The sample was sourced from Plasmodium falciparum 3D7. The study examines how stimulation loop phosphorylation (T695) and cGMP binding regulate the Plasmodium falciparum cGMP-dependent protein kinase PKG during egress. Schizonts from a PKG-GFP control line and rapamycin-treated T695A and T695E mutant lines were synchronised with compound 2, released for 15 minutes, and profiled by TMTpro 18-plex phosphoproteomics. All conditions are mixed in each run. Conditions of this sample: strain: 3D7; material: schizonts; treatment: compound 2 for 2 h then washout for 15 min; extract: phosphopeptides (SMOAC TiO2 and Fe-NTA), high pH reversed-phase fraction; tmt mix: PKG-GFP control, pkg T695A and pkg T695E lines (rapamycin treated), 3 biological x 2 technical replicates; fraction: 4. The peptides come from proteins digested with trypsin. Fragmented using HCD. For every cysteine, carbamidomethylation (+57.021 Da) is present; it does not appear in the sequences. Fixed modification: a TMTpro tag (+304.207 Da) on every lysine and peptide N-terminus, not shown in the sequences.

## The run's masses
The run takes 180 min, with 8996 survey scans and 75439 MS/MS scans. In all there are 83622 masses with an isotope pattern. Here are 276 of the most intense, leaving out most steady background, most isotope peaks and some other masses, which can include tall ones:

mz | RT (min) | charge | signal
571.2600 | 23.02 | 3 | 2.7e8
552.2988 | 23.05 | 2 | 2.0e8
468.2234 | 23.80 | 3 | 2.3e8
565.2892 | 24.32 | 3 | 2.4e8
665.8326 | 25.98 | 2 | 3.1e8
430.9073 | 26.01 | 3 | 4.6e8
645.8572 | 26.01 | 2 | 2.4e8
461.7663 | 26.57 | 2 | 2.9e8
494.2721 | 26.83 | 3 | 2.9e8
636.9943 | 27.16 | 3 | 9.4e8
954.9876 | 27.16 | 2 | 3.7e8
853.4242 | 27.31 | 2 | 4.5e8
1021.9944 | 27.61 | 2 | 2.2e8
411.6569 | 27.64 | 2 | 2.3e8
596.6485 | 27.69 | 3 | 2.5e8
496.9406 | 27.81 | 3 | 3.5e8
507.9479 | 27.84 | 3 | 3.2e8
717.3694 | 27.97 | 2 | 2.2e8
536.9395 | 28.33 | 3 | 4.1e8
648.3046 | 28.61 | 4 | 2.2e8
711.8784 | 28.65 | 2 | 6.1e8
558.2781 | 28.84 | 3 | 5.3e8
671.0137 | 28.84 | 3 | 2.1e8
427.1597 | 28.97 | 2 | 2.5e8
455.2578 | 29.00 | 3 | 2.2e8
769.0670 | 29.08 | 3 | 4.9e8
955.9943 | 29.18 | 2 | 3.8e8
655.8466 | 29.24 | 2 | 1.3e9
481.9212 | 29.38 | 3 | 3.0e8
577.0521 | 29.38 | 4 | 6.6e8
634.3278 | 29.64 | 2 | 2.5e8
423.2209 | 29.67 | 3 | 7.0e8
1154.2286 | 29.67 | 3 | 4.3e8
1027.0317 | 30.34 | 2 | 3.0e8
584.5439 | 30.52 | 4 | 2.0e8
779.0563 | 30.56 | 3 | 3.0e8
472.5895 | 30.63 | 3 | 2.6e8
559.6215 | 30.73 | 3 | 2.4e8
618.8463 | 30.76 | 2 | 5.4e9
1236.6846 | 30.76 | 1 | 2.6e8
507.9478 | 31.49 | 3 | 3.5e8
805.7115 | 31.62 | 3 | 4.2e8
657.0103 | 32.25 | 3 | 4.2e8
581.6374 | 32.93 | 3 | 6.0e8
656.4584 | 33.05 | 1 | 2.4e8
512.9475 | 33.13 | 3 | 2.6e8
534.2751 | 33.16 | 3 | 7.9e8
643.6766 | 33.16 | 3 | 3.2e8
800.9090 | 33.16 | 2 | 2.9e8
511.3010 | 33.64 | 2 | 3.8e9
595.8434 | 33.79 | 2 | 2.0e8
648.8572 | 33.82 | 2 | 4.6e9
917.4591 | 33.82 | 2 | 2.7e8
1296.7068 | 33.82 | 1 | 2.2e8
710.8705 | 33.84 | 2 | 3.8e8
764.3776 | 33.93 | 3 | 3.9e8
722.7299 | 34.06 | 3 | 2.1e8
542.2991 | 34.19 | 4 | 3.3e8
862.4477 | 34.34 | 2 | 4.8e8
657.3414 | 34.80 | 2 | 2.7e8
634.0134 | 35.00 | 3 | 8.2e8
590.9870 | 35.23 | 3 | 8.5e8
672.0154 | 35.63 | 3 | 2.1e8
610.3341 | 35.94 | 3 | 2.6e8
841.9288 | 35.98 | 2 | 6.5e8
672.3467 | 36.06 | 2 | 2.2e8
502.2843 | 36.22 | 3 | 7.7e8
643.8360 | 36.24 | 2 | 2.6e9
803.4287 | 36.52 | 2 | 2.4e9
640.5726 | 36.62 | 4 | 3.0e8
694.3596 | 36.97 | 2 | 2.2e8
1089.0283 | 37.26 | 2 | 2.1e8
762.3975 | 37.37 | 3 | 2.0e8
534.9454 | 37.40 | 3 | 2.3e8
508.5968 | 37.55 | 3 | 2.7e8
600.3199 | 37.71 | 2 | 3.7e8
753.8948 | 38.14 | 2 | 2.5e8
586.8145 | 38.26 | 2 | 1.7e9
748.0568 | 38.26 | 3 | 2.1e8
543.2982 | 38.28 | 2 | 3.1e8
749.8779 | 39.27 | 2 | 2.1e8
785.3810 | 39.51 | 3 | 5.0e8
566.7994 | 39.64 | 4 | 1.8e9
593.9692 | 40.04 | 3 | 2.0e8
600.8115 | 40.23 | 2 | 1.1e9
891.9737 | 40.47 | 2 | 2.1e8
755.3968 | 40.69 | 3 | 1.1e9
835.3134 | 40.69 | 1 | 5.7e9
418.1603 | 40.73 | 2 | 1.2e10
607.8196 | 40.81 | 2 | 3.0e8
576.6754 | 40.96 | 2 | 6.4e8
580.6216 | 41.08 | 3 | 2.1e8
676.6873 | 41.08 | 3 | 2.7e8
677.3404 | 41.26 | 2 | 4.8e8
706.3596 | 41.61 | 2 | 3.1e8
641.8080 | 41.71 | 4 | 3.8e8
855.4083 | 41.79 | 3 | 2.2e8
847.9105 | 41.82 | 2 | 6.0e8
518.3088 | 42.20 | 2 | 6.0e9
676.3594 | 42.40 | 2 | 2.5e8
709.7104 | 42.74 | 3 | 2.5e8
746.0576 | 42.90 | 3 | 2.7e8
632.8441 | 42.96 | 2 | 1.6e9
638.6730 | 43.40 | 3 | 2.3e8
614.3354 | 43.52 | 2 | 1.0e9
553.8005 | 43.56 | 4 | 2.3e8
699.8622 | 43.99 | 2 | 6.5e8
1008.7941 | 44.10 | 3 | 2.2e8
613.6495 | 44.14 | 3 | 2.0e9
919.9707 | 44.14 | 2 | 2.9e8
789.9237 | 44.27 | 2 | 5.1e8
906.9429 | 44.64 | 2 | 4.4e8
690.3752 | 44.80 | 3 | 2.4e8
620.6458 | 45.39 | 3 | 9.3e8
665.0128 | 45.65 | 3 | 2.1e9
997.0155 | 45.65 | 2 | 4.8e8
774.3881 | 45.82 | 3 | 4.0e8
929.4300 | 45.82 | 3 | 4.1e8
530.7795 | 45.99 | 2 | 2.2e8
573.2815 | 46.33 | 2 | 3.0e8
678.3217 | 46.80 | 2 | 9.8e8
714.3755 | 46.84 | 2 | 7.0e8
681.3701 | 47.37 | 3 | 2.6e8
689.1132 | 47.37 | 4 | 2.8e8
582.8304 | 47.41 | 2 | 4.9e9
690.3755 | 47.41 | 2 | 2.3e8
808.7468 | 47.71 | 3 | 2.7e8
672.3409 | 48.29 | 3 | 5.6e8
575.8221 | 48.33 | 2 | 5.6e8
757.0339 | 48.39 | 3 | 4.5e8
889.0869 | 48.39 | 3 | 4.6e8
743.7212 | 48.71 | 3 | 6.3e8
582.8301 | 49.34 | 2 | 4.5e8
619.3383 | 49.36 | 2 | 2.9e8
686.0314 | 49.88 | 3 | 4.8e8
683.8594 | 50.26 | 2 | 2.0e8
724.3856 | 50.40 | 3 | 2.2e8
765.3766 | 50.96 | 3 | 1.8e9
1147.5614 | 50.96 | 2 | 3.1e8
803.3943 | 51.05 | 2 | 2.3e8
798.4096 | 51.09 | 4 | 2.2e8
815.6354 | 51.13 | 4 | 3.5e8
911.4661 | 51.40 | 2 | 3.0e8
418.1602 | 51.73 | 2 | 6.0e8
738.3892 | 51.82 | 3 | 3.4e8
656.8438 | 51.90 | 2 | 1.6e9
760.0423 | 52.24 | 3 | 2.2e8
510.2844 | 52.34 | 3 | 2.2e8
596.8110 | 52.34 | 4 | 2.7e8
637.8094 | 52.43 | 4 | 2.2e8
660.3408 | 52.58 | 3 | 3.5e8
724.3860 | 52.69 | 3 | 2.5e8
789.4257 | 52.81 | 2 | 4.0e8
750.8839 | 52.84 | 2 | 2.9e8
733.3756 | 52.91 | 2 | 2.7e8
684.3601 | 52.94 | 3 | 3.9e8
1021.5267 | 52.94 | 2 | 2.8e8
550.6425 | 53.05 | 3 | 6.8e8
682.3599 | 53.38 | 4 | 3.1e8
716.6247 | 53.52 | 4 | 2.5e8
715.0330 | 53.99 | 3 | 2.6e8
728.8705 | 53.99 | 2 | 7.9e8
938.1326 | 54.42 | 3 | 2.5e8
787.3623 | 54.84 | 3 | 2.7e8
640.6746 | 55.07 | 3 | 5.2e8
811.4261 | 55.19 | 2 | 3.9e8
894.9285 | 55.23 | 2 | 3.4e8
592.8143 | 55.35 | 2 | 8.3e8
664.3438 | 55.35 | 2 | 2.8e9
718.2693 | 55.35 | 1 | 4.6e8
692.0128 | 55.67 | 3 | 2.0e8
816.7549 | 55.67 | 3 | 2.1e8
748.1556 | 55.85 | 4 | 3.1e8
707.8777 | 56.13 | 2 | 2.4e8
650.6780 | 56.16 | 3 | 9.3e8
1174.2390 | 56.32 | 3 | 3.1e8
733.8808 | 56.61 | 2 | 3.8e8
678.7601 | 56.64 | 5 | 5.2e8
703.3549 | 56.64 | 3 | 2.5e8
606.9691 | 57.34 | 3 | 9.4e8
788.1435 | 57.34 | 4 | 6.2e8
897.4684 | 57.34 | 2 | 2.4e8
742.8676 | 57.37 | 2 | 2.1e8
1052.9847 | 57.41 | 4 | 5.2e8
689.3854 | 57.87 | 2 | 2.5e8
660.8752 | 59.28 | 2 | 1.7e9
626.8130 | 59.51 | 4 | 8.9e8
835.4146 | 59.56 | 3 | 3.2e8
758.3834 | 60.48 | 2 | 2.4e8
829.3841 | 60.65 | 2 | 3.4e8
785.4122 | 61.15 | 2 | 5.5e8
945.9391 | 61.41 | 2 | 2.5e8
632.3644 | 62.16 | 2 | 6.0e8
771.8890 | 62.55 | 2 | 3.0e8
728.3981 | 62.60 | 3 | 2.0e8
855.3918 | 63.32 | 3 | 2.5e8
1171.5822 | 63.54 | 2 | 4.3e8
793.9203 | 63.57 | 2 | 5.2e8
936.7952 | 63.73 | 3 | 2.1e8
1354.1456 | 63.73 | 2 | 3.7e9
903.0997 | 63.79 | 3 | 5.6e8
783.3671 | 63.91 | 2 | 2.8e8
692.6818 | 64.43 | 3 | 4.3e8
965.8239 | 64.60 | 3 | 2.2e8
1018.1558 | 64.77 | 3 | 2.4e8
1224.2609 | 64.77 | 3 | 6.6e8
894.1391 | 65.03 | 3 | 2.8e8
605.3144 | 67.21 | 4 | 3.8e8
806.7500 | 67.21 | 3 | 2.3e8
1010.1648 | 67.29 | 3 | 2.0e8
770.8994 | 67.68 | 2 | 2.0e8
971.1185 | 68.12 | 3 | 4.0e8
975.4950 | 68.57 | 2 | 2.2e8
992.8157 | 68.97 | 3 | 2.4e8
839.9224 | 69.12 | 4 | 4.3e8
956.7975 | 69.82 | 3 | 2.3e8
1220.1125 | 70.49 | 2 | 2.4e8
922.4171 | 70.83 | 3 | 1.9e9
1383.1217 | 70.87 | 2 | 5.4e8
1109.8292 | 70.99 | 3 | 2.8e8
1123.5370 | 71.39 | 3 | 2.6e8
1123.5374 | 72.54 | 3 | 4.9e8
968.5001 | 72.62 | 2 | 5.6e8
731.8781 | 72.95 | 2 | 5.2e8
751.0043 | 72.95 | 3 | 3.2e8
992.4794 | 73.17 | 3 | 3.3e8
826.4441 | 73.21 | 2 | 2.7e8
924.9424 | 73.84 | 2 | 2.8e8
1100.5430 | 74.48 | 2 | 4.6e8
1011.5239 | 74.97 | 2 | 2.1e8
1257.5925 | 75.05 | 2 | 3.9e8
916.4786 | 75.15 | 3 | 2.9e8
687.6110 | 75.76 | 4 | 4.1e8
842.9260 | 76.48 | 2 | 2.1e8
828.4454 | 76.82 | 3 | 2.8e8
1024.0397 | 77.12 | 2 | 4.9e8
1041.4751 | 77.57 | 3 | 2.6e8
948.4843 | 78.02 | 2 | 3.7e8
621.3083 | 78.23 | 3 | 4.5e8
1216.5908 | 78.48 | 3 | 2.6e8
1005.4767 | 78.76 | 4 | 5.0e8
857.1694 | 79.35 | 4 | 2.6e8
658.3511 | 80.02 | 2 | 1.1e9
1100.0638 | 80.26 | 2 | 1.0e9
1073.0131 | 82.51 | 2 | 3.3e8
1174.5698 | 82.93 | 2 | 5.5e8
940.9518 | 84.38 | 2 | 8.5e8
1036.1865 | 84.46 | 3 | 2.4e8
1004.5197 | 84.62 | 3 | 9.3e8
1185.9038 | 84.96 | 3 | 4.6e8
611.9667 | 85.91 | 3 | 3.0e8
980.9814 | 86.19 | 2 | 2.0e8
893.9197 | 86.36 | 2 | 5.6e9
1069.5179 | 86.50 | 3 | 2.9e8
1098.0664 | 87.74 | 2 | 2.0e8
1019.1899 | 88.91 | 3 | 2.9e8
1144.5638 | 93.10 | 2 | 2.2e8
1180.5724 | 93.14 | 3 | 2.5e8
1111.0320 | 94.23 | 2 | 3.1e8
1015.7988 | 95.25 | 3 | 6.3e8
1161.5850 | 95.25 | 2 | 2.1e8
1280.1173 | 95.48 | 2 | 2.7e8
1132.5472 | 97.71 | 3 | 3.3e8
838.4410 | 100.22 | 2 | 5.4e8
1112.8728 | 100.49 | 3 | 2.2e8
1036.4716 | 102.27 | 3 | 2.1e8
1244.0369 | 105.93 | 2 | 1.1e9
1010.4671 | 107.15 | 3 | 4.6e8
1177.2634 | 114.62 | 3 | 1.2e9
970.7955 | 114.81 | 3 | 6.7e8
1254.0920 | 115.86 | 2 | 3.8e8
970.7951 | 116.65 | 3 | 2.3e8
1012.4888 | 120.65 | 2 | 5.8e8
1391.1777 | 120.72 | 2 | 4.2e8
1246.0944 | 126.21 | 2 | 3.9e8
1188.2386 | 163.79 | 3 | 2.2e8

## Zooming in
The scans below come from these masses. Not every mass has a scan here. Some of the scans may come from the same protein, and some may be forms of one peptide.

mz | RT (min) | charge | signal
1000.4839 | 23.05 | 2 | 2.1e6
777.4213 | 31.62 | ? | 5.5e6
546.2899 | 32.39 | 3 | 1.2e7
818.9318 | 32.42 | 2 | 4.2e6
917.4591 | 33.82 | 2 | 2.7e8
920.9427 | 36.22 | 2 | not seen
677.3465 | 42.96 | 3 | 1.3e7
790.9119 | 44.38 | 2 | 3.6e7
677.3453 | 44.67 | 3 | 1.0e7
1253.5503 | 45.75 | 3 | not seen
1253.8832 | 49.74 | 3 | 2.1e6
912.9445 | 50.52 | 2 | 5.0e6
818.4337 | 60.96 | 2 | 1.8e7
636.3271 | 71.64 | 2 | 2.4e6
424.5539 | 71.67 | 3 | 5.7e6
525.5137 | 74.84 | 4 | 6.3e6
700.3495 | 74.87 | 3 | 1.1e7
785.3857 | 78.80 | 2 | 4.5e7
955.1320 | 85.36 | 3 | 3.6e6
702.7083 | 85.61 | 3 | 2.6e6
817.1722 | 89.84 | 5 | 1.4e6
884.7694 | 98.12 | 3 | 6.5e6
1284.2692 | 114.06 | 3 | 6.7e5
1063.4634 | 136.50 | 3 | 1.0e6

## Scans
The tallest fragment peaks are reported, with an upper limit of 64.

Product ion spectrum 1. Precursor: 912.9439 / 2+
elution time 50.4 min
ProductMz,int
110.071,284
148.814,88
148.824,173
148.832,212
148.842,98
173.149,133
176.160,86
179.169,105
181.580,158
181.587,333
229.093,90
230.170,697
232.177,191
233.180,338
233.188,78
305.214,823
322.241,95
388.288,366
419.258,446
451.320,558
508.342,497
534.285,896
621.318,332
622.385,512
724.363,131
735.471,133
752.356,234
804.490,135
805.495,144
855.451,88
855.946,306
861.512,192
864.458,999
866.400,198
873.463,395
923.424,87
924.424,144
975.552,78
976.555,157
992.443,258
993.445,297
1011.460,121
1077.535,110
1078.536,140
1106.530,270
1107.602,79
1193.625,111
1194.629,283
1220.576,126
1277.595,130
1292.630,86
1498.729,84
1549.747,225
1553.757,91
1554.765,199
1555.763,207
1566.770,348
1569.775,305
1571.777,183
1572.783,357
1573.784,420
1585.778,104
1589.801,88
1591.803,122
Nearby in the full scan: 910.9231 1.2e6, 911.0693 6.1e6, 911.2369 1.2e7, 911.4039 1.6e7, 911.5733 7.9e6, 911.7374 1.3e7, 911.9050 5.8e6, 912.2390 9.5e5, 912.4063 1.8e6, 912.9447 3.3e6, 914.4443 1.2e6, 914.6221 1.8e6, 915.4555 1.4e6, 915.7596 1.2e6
Annotation: 305.214 cleaved tag, 419.258 b1, 451.320 y1, 508.342 y2, 534.285 b2, 621.318 b3, 622.385 y3, 724.363 a4, 735.471 y4, 752.356 b4, 804.490 y5-98, 861.512 y6-98, 866.400 b5, 923.424 b6, 975.552 y7-98, 992.443 b7-98, 993.445 b7-98 iso1, 1193.625 y9-98
Proposed peptide: NDSMNGS[+79.9663]INGK
Assignment confidence: 99%
Other contenders: none

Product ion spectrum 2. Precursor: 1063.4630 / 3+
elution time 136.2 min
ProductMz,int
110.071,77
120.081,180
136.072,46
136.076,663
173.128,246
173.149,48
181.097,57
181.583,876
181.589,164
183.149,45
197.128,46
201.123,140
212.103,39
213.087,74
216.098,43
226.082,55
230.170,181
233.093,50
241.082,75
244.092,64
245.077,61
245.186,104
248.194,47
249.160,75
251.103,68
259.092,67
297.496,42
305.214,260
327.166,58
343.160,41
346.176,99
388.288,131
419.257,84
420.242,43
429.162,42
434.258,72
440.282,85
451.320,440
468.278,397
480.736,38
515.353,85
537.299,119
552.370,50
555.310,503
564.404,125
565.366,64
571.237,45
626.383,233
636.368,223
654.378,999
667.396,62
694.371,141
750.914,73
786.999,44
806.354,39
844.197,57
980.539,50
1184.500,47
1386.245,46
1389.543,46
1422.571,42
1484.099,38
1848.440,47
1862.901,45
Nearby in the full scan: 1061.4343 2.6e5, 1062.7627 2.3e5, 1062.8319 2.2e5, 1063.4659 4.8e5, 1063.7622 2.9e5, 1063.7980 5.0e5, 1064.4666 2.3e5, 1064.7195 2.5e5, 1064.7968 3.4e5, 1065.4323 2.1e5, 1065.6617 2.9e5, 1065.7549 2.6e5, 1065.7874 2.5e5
Annotation: -
Proposed peptide: not identified

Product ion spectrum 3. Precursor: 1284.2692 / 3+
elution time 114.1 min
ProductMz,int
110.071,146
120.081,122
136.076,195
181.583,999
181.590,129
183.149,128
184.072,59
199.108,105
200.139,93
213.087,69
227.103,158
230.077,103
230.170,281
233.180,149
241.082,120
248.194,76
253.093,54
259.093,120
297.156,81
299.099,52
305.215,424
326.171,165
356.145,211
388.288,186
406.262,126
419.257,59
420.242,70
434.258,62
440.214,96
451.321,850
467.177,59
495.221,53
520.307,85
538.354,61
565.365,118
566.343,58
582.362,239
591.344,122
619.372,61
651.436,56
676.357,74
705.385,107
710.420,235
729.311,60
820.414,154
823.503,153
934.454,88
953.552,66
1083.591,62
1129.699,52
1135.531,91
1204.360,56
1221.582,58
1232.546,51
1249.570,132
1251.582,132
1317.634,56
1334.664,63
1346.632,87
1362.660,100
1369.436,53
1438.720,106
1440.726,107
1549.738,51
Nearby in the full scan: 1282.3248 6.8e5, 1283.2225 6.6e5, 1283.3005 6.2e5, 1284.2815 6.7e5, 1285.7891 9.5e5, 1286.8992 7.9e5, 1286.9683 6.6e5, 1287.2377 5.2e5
Annotation: 305.215 cleaved tag, 326.171 internal PID, 356.145 internal EPE, 406.262 b1, 440.214 internal PIDN, 451.321 y1, 520.307 b2, 582.362 y2, 591.344 b3, 705.385 b4, 710.420 y3, 729.311 internal PEEMEI, 820.414 b5, 823.503 y4, 934.454 b6, 1083.591 y6, 1135.531 b8, 1221.582 a9, 1232.546 b9-17, 1249.570 b9, 1334.664 a10, 1362.660 b10, 1438.720 y9
Proposed peptide: TNANDNSNNLPIDNS[+79.9663]SNIEPEEMEIQMK selected as M+1
Assignment confidence: 50%
Other contenders: TNANDNSNNLPIDNSS[+79.9663]NIEPEEMEIQMK selected as M+1 [45%]
The doubt is over which residue is modified.

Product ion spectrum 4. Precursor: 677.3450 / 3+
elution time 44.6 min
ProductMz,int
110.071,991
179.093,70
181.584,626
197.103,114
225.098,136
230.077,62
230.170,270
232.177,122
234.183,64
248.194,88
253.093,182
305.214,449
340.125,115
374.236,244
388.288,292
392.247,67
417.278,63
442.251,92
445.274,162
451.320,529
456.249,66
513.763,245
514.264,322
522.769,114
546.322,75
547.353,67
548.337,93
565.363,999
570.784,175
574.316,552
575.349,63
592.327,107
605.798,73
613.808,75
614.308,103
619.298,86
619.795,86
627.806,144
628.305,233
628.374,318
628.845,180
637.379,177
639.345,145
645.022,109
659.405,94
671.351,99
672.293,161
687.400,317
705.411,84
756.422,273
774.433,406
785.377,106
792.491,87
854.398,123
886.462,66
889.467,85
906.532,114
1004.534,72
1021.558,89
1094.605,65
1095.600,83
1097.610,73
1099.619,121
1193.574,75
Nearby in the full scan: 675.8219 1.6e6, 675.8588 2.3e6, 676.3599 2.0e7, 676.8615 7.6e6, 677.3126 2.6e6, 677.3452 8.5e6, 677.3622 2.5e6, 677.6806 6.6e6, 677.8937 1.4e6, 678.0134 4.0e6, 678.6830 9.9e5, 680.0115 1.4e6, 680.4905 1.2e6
Annotation: 110.071 imm H, 197.103 internal SH-28, 225.098 internal SH, 230.077 internal DN, 253.093 internal HD, 305.214 cleaved tag, 340.125 internal SHD, 445.274 b2-98, 451.320 y1, 456.249 b6-98^2, 513.763 b7-98^2, 547.353 y2-18, 548.337 y2-17, 565.363 y2, 570.784 b8-98^2, 574.316 b3-98, 627.806 b9-98^2, 672.293 b3, 687.400 b4-98, 774.433 b5-98, 785.377 b4, 792.491 y4, 854.398 b5-18, 906.532 y5, 1004.534 y6-17, 1021.558 y6
Proposed peptide: S[+79.9663]AELSHDNNINK
Assignment confidence: 99%
Other contenders: none

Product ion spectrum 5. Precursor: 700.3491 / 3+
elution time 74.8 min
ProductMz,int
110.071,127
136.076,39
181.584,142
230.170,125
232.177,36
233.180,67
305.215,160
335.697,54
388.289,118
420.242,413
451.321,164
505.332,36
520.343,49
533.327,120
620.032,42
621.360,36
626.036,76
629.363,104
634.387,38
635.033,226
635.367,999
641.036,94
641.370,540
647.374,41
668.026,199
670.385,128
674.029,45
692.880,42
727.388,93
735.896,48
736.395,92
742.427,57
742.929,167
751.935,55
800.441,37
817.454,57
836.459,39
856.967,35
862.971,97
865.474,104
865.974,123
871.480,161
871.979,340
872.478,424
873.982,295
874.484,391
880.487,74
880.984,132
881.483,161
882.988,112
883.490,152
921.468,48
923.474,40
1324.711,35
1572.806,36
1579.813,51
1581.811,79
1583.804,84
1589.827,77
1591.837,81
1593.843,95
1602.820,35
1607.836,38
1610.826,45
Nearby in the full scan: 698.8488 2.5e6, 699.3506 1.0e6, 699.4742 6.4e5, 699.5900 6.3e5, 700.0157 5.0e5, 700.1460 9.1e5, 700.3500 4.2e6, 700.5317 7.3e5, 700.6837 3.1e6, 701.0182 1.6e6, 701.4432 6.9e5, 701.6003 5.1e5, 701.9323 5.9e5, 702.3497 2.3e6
Annotation: 110.071 imm H, 305.215 cleaved tag, 335.697 b3^2, 420.242 b1, 451.321 y1, 505.332 a2, 520.343 y2-98, 533.327 b2, 634.387 y3-98, 670.385 b3, 817.454 b4
Proposed peptide: DIHFLS[+79.9663]RNNS[+79.9663]K
Assignment confidence: 99%
Other contenders: none

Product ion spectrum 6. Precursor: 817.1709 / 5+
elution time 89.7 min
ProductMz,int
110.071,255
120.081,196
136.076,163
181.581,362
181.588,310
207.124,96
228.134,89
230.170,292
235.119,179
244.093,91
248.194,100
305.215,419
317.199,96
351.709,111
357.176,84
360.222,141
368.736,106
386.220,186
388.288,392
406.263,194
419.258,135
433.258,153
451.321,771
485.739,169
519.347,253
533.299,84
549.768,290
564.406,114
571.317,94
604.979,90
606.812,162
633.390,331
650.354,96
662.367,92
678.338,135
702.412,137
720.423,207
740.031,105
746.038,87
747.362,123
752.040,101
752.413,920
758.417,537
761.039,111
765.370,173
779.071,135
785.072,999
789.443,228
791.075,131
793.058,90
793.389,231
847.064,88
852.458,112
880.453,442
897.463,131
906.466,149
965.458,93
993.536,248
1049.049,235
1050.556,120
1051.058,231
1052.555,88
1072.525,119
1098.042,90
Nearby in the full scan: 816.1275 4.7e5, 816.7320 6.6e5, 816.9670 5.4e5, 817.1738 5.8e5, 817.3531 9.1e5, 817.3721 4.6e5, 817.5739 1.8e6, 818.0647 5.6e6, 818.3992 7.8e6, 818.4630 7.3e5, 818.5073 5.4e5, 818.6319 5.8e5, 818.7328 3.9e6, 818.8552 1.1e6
Annotation: 110.071 imm H, 120.081 imm F, 136.076 imm Y, 305.215 cleaved tag, 357.176 internal LNE, 360.222 y3-17^2, 368.736 y3^2, 406.263 b1, 433.258 y4^2, 451.321 y1, 519.347 b2, 633.390 b3, 650.354 y7^2, 702.412 b4-18, 720.423 b4, 852.458 a5, 880.453 b5, 906.466 y12-98^2, 993.536 b6
Proposed peptide: TLNSCLLNECPHFS[+79.9663]DS[+79.9663]SNLEYRDEERK
Assignment confidence: 45%
Other contenders: TLNSCLLNECPHFS[+79.9663]DSS[+79.9663]NLEYRDEERK [40%]
The doubt is over which residue is modified.

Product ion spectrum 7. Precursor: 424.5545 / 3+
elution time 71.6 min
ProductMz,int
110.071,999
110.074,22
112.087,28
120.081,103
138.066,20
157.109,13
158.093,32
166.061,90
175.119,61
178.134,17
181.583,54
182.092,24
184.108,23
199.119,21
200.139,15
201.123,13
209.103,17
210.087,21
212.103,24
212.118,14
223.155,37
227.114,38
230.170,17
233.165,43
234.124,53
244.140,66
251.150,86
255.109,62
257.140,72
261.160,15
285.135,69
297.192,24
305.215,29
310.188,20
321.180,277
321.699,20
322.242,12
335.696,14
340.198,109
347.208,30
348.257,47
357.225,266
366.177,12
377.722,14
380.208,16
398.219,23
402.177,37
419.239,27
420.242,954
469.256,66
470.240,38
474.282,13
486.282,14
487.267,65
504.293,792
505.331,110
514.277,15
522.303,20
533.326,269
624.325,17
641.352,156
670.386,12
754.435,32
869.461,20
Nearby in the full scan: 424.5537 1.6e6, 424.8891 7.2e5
Compared with scan 5, this peptide measures about 827.38 Da lighter. Shared peaks include that scan's b1, b2, b3 and b3^2.
Annotation: 110.071 imm H, 112.087 imm R-17, 120.081 imm F, 157.109 y1-18, 158.093 y1-17, 175.119 y1, 223.155 internal IH-28, 233.165 internal FL-28, 244.140 y2-98, 251.150 internal IH, 257.140 internal HF-28, 261.160 internal FL, 285.135 internal HF, 305.215 cleaved tag, 321.180 y5-98^2, 335.696 b3^2, 357.225 y3-98, 377.722 y6-98^2, 398.219 internal IHF, 420.242 b1, 504.293 y4-98, 505.331 a2, 533.326 b2, 641.352 y5-98, 670.386 b3, 754.435 y6-98
Proposed peptide: DIHFLS[+79.9663]R
Assignment confidence: 90%
Other contenders: DIHFIS[+79.9663]R [5%]
Mass alone cannot separate the I and L versions.

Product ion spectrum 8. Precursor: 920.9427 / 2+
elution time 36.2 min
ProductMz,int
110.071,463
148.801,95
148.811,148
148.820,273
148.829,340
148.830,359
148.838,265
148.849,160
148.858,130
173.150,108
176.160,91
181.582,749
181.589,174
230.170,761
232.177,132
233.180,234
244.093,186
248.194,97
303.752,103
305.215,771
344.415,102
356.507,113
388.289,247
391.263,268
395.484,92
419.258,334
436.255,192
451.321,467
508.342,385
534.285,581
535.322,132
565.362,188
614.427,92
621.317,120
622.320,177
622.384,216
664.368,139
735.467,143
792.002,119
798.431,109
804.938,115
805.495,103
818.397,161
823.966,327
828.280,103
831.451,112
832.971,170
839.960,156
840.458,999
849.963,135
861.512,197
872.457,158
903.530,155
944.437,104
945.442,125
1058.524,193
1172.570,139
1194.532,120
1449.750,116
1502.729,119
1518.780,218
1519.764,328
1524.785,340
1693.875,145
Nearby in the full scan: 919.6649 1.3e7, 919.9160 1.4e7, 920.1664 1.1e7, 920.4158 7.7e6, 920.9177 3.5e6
Compared with scan 1, this peptide measures about 16.00 Da heavier. Recurring here: that scan's b1, b2, b3, y1, y2, y3 and y4.
Annotation: 305.215 cleaved tag, 391.263 a1, 419.258 b1, 451.321 y1, 508.342 y2, 534.285 b2, 621.317 b3, 622.384 y3, 735.467 y4, 818.397 b5-64, 861.512 y6-98
Proposed peptide: NDSM[+15.9949]NGS[+79.9663]INGK
Assignment confidence: 99%
Other contenders: none

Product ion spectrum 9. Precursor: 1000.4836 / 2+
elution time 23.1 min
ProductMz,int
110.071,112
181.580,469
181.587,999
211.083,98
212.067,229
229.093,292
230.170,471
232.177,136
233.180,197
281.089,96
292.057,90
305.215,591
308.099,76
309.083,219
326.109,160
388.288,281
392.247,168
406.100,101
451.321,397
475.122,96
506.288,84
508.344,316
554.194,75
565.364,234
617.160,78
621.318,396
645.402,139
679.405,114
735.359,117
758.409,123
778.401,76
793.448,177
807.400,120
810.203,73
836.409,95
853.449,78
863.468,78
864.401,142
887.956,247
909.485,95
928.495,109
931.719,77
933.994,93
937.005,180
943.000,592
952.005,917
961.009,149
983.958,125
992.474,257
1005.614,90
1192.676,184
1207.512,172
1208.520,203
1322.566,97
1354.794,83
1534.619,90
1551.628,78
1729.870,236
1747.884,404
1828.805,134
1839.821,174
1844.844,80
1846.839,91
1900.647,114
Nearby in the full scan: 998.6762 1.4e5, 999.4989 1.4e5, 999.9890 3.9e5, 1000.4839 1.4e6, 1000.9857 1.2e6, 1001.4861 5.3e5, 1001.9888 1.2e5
Annotation: 305.215 cleaved tag, 392.247 b1, 451.321 y1, 506.288 b2, 565.364 y2, 621.318 b3, 679.405 y3, 735.359 b4, 793.448 y4, 836.409 a5, 864.401 b5, 1207.512 b8, 1208.520 b8 iso1
Proposed peptide: SNDNENNDNNNK
Assignment confidence: 99%
Other contenders: none

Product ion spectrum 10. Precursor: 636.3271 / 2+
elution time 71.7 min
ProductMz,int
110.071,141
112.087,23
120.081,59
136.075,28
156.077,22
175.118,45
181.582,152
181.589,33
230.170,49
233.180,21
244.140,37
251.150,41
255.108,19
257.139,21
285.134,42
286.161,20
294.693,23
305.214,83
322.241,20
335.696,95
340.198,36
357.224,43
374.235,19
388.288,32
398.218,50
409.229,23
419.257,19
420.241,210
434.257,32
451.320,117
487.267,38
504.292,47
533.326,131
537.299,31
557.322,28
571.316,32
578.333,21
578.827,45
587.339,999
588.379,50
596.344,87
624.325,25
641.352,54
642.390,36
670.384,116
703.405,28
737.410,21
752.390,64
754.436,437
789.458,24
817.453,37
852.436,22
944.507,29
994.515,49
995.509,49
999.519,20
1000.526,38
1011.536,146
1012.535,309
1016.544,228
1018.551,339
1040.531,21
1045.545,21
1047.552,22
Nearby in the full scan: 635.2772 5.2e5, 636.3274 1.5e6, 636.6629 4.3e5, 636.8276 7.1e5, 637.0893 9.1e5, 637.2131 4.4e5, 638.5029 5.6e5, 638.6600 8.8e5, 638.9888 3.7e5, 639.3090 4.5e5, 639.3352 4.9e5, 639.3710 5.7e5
Same neutral mass as scan 7, at another charge and at about the same time. The peaks in common include scan 7's b1, b2, b3 and y1.
Annotation: 110.071 imm H, 112.087 imm R-17, 120.081 imm F, 175.118 y1, 244.140 y2-98, 251.150 internal IH, 257.139 internal HF-28, 285.134 internal HF, 305.214 cleaved tag, 357.224 y3-98, 398.218 internal IHF, 409.229 b4^2, 420.241 b1, 504.292 y4-98, 533.326 b2, 587.339 prec-98^2, 641.352 y5-98, 642.390 a3, 670.384 b3, 754.436 y6-98, 789.458 a4, 817.453 b4
Proposed peptide: DIHFLS[+79.9663]R
Assignment confidence: 90%
Other contenders: DIHFIS[+79.9663]R [5%]
Mass alone cannot separate the I and L versions.

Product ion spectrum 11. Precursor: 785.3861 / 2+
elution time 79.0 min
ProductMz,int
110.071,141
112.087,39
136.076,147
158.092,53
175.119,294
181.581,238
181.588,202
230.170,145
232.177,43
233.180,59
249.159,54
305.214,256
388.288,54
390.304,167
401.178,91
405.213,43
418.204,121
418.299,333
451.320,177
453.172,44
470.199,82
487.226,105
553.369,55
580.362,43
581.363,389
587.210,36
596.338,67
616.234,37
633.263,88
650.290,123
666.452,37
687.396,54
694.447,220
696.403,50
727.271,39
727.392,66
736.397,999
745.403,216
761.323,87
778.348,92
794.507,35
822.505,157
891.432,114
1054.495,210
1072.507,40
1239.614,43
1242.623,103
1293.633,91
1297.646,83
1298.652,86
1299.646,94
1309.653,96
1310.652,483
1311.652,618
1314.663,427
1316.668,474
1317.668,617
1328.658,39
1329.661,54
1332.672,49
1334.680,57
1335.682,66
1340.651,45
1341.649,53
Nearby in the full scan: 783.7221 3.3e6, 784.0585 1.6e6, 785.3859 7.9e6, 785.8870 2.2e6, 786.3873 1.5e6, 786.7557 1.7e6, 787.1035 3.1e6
Annotation: 112.087 imm R-17, 136.076 imm Y, 158.092 y1-17, 175.119 y1, 305.214 cleaved tag, 390.304 a1, 401.178 y3-17, 405.213 internal YIQ, 418.204 y3, 418.299 b1, 487.226 y4-98, 553.369 a2, 581.363 b2, 650.290 y5-98, 666.452 a3, 694.447 b3, 736.397 prec-98^2, 778.348 y6-98, 794.507 a4, 822.505 b4, 891.432 y7-98, 1054.495 y8-98
Proposed peptide: LYIQYS[+79.9663]NER
Assignment confidence: 99%
Other contenders: none

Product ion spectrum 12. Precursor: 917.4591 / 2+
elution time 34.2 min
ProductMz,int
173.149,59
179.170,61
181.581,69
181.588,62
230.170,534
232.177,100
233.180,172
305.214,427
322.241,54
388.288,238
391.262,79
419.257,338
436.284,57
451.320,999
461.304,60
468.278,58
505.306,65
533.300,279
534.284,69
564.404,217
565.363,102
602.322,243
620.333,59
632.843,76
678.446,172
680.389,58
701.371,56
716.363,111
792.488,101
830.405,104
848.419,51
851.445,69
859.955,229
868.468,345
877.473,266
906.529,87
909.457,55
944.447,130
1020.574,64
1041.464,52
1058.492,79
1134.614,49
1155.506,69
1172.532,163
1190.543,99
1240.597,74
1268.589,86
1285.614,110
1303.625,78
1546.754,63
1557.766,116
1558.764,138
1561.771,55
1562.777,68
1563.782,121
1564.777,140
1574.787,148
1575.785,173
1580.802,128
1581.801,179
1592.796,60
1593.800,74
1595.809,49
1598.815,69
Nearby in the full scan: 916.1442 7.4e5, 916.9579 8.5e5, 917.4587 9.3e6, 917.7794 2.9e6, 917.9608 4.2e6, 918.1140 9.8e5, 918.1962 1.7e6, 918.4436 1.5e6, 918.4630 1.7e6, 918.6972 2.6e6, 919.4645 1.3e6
Annotation: 305.214 cleaved tag, 391.262 a1, 419.257 b1, 451.320 y1, 505.306 a2, 533.300 b2, 564.404 y2, 602.322 b3-98, 678.446 y3, 716.363 b4-98, 792.488 y4, 830.405 b5-98, 868.468 prec-98^2, 906.529 y5, 944.447 b6-98, 1020.574 y6, 1058.492 b7-98, 1134.614 y7, 1172.532 b8-98, 1285.614 b9-98
Proposed peptide: NNS[+79.9663]NNNNNIK
Assignment confidence: 99%
Other contenders: none

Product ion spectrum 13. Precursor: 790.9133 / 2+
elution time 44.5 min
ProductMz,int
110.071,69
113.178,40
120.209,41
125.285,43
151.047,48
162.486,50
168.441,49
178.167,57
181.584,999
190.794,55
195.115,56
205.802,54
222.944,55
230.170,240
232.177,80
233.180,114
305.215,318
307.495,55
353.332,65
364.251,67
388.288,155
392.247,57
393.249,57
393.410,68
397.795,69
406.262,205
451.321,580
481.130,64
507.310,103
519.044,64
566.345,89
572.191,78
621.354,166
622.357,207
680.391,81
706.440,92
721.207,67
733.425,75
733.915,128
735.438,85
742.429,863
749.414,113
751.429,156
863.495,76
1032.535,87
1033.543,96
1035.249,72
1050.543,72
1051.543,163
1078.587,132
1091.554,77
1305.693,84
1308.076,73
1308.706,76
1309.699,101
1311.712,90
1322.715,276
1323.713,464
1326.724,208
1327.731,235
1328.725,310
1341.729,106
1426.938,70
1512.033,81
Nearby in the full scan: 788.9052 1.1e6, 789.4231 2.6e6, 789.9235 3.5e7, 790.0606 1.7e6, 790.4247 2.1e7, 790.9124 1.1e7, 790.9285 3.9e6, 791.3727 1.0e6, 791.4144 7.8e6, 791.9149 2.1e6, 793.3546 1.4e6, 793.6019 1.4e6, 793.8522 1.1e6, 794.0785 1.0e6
Annotation: 305.215 cleaved tag, 406.262 b1, 451.321 y1, 507.310 b2, 566.345 y2, 621.354 b3, 680.391 y3, 749.414 y4-98, 1032.535 b7-98, 1033.543 b7-98 iso1
Proposed peptide: TTNIS[+79.9663]NDK
Assignment confidence: 99%
Other contenders: none

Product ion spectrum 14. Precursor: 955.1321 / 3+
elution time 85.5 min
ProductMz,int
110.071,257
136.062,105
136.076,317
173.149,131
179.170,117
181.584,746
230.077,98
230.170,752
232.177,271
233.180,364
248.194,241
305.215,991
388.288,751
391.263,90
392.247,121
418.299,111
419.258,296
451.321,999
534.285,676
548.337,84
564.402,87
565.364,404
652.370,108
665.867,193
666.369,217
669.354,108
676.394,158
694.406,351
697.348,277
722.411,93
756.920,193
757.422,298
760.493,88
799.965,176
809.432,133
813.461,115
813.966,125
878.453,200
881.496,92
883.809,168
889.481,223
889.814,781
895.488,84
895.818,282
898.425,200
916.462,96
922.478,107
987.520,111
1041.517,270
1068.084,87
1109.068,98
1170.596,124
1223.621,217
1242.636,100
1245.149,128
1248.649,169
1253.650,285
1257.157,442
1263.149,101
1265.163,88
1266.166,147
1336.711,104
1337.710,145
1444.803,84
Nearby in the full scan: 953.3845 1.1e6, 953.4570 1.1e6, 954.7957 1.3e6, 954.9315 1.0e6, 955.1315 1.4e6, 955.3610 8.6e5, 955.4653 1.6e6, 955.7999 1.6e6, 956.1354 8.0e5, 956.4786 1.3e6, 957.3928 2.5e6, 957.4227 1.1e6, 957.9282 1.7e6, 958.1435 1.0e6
Annotation: 136.076 imm Y, 305.215 cleaved tag, 391.263 a1, 419.258 b1, 451.321 y1, 534.285 b2, 548.337 y2-17, 565.364 y2, 665.867 b6^2, 666.369 b6^2 iso1, 669.354 a3, 676.394 y3-18, 694.406 y3, 697.348 b3, 722.411 b7^2, 756.920 b8-98^2, 757.422 b8-98^2 iso1, 809.432 y4, 813.461 b9-98^2, 813.966 b9-98^2 iso1, 878.453 y5-98, 898.425 b5, 1041.517 y6-98
Proposed peptide: NDYSNKIS[+79.9663]IYS[+79.9663]DENK selected as M+1
Assignment confidence: 99%
Other contenders: none

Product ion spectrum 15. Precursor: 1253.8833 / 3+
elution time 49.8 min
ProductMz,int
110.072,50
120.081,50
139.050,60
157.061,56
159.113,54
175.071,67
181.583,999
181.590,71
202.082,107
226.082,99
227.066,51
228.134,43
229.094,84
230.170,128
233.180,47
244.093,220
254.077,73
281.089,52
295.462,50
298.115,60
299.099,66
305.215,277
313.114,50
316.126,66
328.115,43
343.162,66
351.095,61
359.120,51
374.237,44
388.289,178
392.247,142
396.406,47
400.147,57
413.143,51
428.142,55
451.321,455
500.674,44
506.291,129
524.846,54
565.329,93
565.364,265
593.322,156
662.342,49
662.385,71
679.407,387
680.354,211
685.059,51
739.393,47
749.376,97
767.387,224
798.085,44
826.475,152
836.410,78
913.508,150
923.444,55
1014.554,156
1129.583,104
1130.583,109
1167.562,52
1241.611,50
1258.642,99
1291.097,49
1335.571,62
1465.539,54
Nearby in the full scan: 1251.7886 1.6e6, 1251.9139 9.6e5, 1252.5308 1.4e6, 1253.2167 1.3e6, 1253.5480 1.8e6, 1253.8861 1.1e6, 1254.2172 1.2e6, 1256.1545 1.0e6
Annotation: 120.081 imm F, 157.061 internal SS-18, 175.071 internal SS, 202.082 internal NS, 228.134 internal VQ, 229.094 internal NN, 244.093 internal QD, 298.115 internal SNN-18, 305.215 cleaved tag, 316.126 internal SNN, 343.162 internal VQD, 392.247 b1, 451.321 y1, 506.291 b2, 565.329 a3, 565.364 y2, 593.322 b3, 662.342 b4-18, 662.385 y3-17, 679.407 y3, 680.354 b4, 739.393 a5, 749.376 b5-18, 767.387 b5, 826.475 y4, 836.410 b6-98, 913.508 y5, 923.444 b7-98, 1014.554 y6, 1129.583 y7, 1130.583 y7 iso1
Proposed peptide: SNSSSS[+79.9663]SNNNSNNSNSSSSSSVQDTSFNNK selected as M+2
Assignment confidence: 20%
Other contenders: SNSSSSS[+79.9663]NNNSNNSNSSSSSSVQDTSFNNK selected as M+2 [20%]; SNSSSSSNNNS[+79.9663]NNSNSSSSSSVQDTSFNNK selected as M+2 [5%]; SNSSSSSNNNSNNS[+79.9663]NSSSSSSVQDTSFNNK selected as M+2 [5%]
The doubt is over which residue is modified.

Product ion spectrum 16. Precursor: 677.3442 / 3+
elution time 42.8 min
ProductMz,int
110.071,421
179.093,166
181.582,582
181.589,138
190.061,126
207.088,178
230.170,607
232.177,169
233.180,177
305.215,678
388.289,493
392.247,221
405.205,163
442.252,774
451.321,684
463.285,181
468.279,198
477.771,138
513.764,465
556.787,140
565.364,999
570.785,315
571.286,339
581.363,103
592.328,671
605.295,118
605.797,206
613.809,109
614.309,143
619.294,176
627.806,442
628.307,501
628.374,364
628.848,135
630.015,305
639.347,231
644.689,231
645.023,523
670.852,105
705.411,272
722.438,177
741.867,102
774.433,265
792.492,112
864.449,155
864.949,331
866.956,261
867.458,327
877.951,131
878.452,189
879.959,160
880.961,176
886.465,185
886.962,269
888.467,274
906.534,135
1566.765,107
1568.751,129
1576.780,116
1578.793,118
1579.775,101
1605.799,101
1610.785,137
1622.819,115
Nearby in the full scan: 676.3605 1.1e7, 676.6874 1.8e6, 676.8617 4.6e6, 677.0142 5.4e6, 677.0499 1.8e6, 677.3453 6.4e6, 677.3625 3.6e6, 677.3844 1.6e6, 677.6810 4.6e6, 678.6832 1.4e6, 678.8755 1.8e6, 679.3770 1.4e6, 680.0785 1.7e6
Same precursor as scan 4, but 2 min earlier. A modification may sit on another residue here, which would move the fragments between the two sites. The peaks in common include scan 4's y1, y2, y4 and y5.
Annotation: 110.071 imm H, 305.215 cleaved tag, 392.247 b1, 451.321 y1, 463.285 b2, 513.764 b7-98^2, 565.364 y2, 570.785 b8-98^2, 571.286 b8-98^2 iso1, 592.328 b3, 627.806 b9-98^2, 628.307 b9-98^2 iso1, 644.689 prec-98^3, 645.023 prec-98^3 iso1, 705.411 b4, 774.433 b5-98, 792.492 y4, 906.534 y5
Proposed peptide: SAELS[+79.9663]HDNNINK
Assignment confidence: 99%
Other contenders: none

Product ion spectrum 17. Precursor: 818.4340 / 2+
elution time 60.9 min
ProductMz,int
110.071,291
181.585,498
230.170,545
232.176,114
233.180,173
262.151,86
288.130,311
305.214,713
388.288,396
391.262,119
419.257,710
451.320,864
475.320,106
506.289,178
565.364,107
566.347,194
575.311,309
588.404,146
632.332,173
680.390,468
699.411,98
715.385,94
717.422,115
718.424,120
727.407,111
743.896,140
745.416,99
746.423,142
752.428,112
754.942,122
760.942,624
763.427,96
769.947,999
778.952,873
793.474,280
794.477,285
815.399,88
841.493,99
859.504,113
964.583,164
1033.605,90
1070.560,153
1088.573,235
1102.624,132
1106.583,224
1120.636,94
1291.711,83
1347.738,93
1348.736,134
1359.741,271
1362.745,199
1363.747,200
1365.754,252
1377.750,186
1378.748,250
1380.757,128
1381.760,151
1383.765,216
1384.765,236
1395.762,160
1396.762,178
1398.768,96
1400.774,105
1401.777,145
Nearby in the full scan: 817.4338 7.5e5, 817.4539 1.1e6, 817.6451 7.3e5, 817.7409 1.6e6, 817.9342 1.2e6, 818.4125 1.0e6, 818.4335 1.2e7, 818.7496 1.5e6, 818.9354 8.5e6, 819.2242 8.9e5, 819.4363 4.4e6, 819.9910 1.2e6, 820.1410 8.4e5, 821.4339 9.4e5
Annotation: 305.214 cleaved tag, 391.262 a1, 419.257 b1, 451.320 y1, 506.289 b2, 566.347 y2, 575.311 b3-98, 632.332 b4-98, 680.390 y3, 745.416 b5-98, 793.474 y4, 794.477 y4 iso1
Proposed peptide: NSS[+79.9663]GIINDK
Assignment confidence: 98%
Other contenders: none

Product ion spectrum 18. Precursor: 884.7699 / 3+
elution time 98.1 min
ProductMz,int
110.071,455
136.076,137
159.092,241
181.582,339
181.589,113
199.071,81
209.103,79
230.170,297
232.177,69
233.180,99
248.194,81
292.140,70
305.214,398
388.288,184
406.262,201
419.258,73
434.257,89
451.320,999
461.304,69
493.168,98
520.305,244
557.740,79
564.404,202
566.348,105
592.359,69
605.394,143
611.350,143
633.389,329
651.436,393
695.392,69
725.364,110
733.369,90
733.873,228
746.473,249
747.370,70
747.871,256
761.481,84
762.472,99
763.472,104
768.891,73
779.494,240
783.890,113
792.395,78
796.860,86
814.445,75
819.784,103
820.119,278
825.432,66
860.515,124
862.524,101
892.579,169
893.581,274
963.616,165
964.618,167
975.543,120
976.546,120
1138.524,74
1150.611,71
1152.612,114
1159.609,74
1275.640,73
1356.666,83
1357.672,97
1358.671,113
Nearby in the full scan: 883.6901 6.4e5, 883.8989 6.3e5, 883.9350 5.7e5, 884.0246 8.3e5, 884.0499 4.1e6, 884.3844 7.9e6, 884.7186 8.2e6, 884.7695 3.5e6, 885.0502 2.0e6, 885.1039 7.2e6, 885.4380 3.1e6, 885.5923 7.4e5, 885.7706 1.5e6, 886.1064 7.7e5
Annotation: 110.071 imm H, 209.103 internal HA, 305.214 cleaved tag, 406.262 b1, 451.320 y1, 520.305 b2, 564.404 y2, 592.359 y8-98^2, 605.394 a3, 633.389 b3, 651.436 y3, 746.473 b4, 747.370 y10-17^2, 761.481 y4-18, 762.472 y4-17, 779.494 y4, 860.515 b5, 892.579 y5, 963.616 y6, 964.618 y6 iso1, 975.543 b6, 976.546 b6 iso1
Proposed peptide: TNIINDS[+79.9663]NDT[+79.9663]HALQSLK
Assignment confidence: 99%
Other contenders: none

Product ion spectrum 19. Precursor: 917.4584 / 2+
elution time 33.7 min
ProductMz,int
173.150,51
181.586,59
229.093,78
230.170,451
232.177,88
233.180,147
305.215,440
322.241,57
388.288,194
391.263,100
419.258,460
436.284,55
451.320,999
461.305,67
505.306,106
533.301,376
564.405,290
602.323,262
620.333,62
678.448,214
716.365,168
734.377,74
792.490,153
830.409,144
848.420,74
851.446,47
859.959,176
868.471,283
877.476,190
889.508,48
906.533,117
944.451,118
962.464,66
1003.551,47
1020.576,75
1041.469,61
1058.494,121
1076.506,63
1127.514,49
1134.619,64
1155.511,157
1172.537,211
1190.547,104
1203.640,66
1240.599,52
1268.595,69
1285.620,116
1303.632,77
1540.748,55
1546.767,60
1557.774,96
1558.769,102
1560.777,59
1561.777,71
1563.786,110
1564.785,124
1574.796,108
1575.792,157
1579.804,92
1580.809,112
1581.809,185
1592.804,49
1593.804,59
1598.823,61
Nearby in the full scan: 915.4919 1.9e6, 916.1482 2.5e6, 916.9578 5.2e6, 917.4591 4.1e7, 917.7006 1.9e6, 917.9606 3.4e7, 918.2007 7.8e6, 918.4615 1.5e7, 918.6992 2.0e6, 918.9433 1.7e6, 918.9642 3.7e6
The same precursor as scan 12 and at about the same time. Recurring here: scan 12's b2, y1, y2, y3, y4, y5, y6 and y7.
Annotation: 229.093 internal NN, 305.215 cleaved tag, 391.263 a1, 419.258 b1, 451.320 y1, 505.306 a2, 533.301 b2, 564.405 y2, 602.323 b3-98, 678.448 y3, 716.365 b4-98, 792.490 y4, 830.409 b5-98, 868.471 prec-98^2, 889.508 y5-17, 906.533 y5, 944.451 b6-98, 1003.551 y6-17, 1020.576 y6, 1058.494 b7-98, 1134.619 y7, 1172.537 b8-98, 1203.640 y8-98, 1285.620 b9-98
Proposed peptide: NNS[+79.9663]NNNNNIK
Assignment confidence: 99%
Other contenders: none

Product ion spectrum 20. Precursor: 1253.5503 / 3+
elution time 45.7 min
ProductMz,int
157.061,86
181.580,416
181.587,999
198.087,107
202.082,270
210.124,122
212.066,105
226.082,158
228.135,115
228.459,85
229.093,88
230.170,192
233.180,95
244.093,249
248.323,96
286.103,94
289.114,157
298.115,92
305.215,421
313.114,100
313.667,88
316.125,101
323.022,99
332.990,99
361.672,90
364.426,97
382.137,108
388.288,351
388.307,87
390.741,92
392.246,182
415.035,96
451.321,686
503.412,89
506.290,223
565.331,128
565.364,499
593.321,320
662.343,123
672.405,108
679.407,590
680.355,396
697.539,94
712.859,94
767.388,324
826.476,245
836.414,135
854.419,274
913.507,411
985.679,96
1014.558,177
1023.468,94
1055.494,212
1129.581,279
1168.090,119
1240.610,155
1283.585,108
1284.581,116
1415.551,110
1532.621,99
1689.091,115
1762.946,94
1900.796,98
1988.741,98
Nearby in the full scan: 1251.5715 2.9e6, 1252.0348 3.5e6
Annotation: 202.082 internal NS, 228.135 internal VQ, 229.093 internal NN, 244.093 internal QD, 289.114 internal NSS, 298.115 internal SNN-18, 305.215 cleaved tag, 316.125 internal SNN, 392.246 b1, 451.321 y1, 506.290 b2, 565.331 a3, 565.364 y2, 593.321 b3, 662.343 b4-18, 679.407 y3, 680.355 b4, 767.388 b5, 826.476 y4, 836.414 b6-18, 854.419 b6, 913.507 y5, 1014.558 y6, 1055.494 b8, 1129.581 y7, 1240.610 y8-17, 1283.585 b10, 1284.581 b10 iso1
Proposed peptide: SNSSSSSNNNSNNS[+79.9663]NSSSSSSVQDTSFNNK selected as M+1
Assignment confidence: 15%
Other contenders: SNSSSSSNNNSNNSNS[+79.9663]SSSSSVQDTSFNNK selected as M+1 [10%]; SNSSSSSNNNSNNSNSS[+79.9663]SSSSVQDTSFNNK selected as M+1 [10%]; SNSSSSSNNNS[+79.9663]NNSNSSSSSSVQDTSFNNK selected as M+1 [10%]
The doubt is over which residue is modified.

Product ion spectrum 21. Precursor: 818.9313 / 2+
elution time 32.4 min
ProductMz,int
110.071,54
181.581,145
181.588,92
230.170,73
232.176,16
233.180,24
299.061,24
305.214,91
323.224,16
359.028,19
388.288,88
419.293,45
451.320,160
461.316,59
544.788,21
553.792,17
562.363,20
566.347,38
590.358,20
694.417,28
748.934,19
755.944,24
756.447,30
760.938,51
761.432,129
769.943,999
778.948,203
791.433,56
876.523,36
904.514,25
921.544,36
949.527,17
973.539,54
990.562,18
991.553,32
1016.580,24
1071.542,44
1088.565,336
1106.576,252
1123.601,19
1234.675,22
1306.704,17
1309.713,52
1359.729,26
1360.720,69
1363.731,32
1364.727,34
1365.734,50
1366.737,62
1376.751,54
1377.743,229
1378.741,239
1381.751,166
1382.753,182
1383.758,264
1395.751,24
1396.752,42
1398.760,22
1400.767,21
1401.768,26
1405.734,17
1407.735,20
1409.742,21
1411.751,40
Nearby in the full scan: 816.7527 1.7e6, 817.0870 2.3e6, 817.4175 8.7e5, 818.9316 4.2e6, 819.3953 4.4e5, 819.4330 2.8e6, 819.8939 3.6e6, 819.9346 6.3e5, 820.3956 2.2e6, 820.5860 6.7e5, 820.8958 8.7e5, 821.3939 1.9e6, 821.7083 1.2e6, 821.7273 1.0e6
Annotation: 305.214 cleaved tag, 451.320 y1, 461.316 b1, 544.788 b7-98^2, 562.363 a2, 566.347 y2, 590.358 b2, 769.943 prec-98^2, 791.433 b4, 876.523 a5, 904.514 b5, 949.527 y6-98, 973.539 b6-98, 1088.565 b7-98
Proposed peptide: RESNLS[+79.9663]DK
Assignment confidence: 99%
Other contenders: none

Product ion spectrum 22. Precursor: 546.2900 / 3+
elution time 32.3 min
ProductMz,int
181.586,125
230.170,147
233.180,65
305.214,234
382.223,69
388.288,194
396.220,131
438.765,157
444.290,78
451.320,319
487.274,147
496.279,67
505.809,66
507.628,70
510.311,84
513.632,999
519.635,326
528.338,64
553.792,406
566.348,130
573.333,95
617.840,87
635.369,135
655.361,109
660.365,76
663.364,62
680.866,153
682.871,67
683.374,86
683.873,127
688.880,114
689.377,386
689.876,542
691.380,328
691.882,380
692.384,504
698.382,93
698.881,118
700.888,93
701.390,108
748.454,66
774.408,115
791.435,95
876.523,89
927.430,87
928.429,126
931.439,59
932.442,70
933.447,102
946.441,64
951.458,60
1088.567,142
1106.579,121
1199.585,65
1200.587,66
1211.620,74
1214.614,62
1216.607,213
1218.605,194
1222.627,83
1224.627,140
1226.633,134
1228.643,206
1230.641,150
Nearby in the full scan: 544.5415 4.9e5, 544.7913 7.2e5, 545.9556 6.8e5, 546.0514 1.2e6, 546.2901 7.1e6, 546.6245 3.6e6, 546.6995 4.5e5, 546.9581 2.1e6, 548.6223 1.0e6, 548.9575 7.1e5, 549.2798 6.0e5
Same neutral mass as scan 21, at another charge and at about the same time. The peaks in common include that scan's b4, y1 and y2.
Annotation: 305.214 cleaved tag, 396.220 b4^2, 451.320 y1, 487.274 b6-98^2, 513.632 prec-98^3, 566.348 y2, 573.333 b2-17, 635.369 y3-98, 660.365 b3-17, 748.454 y4-98, 774.408 b4-17, 791.435 b4, 1088.567 b7-98
Proposed peptide: RESNLS[+79.9663]DK
Assignment confidence: 99%
Other contenders: none

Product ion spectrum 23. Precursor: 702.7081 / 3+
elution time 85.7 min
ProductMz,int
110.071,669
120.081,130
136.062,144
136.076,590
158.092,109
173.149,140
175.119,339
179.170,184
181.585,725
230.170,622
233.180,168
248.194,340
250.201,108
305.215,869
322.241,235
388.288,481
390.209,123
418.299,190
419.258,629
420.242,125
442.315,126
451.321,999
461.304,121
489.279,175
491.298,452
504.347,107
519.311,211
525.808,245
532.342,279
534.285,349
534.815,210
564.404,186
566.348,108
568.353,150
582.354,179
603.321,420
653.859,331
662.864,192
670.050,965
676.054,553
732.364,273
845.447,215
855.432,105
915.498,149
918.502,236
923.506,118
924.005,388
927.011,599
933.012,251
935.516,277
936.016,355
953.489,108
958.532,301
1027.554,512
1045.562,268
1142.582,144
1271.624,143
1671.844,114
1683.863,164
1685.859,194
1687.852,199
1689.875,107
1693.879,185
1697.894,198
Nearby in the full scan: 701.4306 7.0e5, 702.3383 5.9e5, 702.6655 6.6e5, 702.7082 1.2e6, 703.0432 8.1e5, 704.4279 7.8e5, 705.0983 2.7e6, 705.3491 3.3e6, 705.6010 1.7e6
Annotation: 158.092 y1-17, 175.119 y1, 305.215 cleaved tag, 489.279 y4, 491.298 b3^2, 525.808 b4-98^2, 582.354 b5-98^2, 603.321 y5, 670.050 prec-98^3, 732.364 y6, 845.447 y7, 958.532 y8, 1027.554 y9-98, 1142.582 y10-98, 1271.624 y11-98
Proposed peptide: KEDS[+79.9663]ILENLNSR
Assignment confidence: 99%
Other contenders: none

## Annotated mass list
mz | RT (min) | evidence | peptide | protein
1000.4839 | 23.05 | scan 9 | SNDNENNDNNNK | Zinc finger protein, putative (A0A144A3J8)
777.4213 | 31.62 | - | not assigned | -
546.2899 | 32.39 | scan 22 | RESNLS[+79.9663]DK | Uncharacterized protein (Q8IDE1)
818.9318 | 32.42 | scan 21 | RESNLS[+79.9663]DK | Uncharacterized protein (Q8IDE1)
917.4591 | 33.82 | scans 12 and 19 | NNS[+79.9663]NNNNNIK | Zinc finger protein, putative (A0A144A3J8)
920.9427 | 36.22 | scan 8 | NDSM[+15.9949]NGS[+79.9663]INGK | Zinc finger protein, putative (A0A144A3J8)
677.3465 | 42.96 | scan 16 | SAELS[+79.9663]HDNNINK | Uncharacterized protein (Q8IDE1)
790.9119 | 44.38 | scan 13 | TTNIS[+79.9663]NDK | Uncharacterized protein (Q8IDE1)
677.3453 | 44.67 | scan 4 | S[+79.9663]AELSHDNNINK | Uncharacterized protein (Q8IDE1)
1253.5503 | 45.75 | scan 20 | SNSSSSSNNNSNNS[+79.9663]NSSSSSSVQDTSFNNK selected as M+1 (only a guess) | Uncharacterized protein (Q8IDE1), if the peptide is right
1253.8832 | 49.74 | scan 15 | SNSSSS[+79.9663]SNNNSNNSNSSSSSSVQDTSFNNK selected as M+2 (only a guess) | Uncharacterized protein (Q8IDE1), if the peptide is right
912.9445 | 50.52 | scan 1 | NDSMNGS[+79.9663]INGK | Zinc finger protein, putative (A0A144A3J8)
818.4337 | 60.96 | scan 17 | NSS[+79.9663]GIINDK | Zinc finger protein, putative (A0A144A3J8)
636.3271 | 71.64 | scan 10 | DIHFLS[+79.9663]R | Uncharacterized protein (Q8IDE1)
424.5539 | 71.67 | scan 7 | DIHFLS[+79.9663]R | Uncharacterized protein (Q8IDE1)
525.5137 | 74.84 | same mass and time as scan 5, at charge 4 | DIHFLS[+79.9663]RNNS[+79.9663]K | Uncharacterized protein (Q8IDE1)
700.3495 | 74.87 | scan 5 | DIHFLS[+79.9663]RNNS[+79.9663]K | Uncharacterized protein (Q8IDE1)
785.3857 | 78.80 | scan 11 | LYIQYS[+79.9663]NER | Translation initiation factor eIF2B subunit delta (Q8IJQ6)
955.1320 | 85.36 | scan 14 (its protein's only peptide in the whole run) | NDYSNKIS[+79.9663]IYS[+79.9663]DENK selected as M+1 | Uncharacterized protein (Q8IL93) (rests on one peptide)
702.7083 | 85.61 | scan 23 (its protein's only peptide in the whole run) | KEDS[+79.9663]ILENLNSR | PDCD2 domain-containing protein, putative (Q8I400) (rests on one peptide)
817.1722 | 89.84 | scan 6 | TLNSCLLNECPHFS[+79.9663]DS[+79.9663]SNLEYRDEERK (site uncertain) | Translation initiation factor eIF2B subunit delta (Q8IJQ6)
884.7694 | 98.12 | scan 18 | TNIINDS[+79.9663]NDT[+79.9663]HALQSLK | Zinc finger protein, putative (A0A144A3J8)
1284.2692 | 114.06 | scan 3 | TNANDNSNNLPIDNS[+79.9663]SNIEPEEMEIQMK selected as M+1 (site uncertain) | Uncharacterized protein (Q8IDE1)
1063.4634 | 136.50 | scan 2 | not assigned | -

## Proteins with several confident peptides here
- Scans 1, 8, 9, 12, 17, 18 and 19: 5 peptides of Zinc finger protein, putative (PF3D7_1468400, A0A144A3J8). These scans cover residues 162-170, 367-377, 386-407 and 803-819 of its 862 residues.
- Scans 3, 4, 5, 7, 10, 13, 16, 21 and 22: 6 peptides of Uncharacterized protein (PF3D7_1356100, Q8IDE1). These scans cover residues 230-237, 340-350, 708-719, 737-764 and 899-906 of its 964 residues. Scans 15 and 20 may belong here too.
- Scans 6 and 11: 2 peptides of Translation initiation factor eIF2B subunit delta (PF3D7_1013900, Q8IJQ6). These scans cover residues 164-190 and 752-760 of its 1074 residues.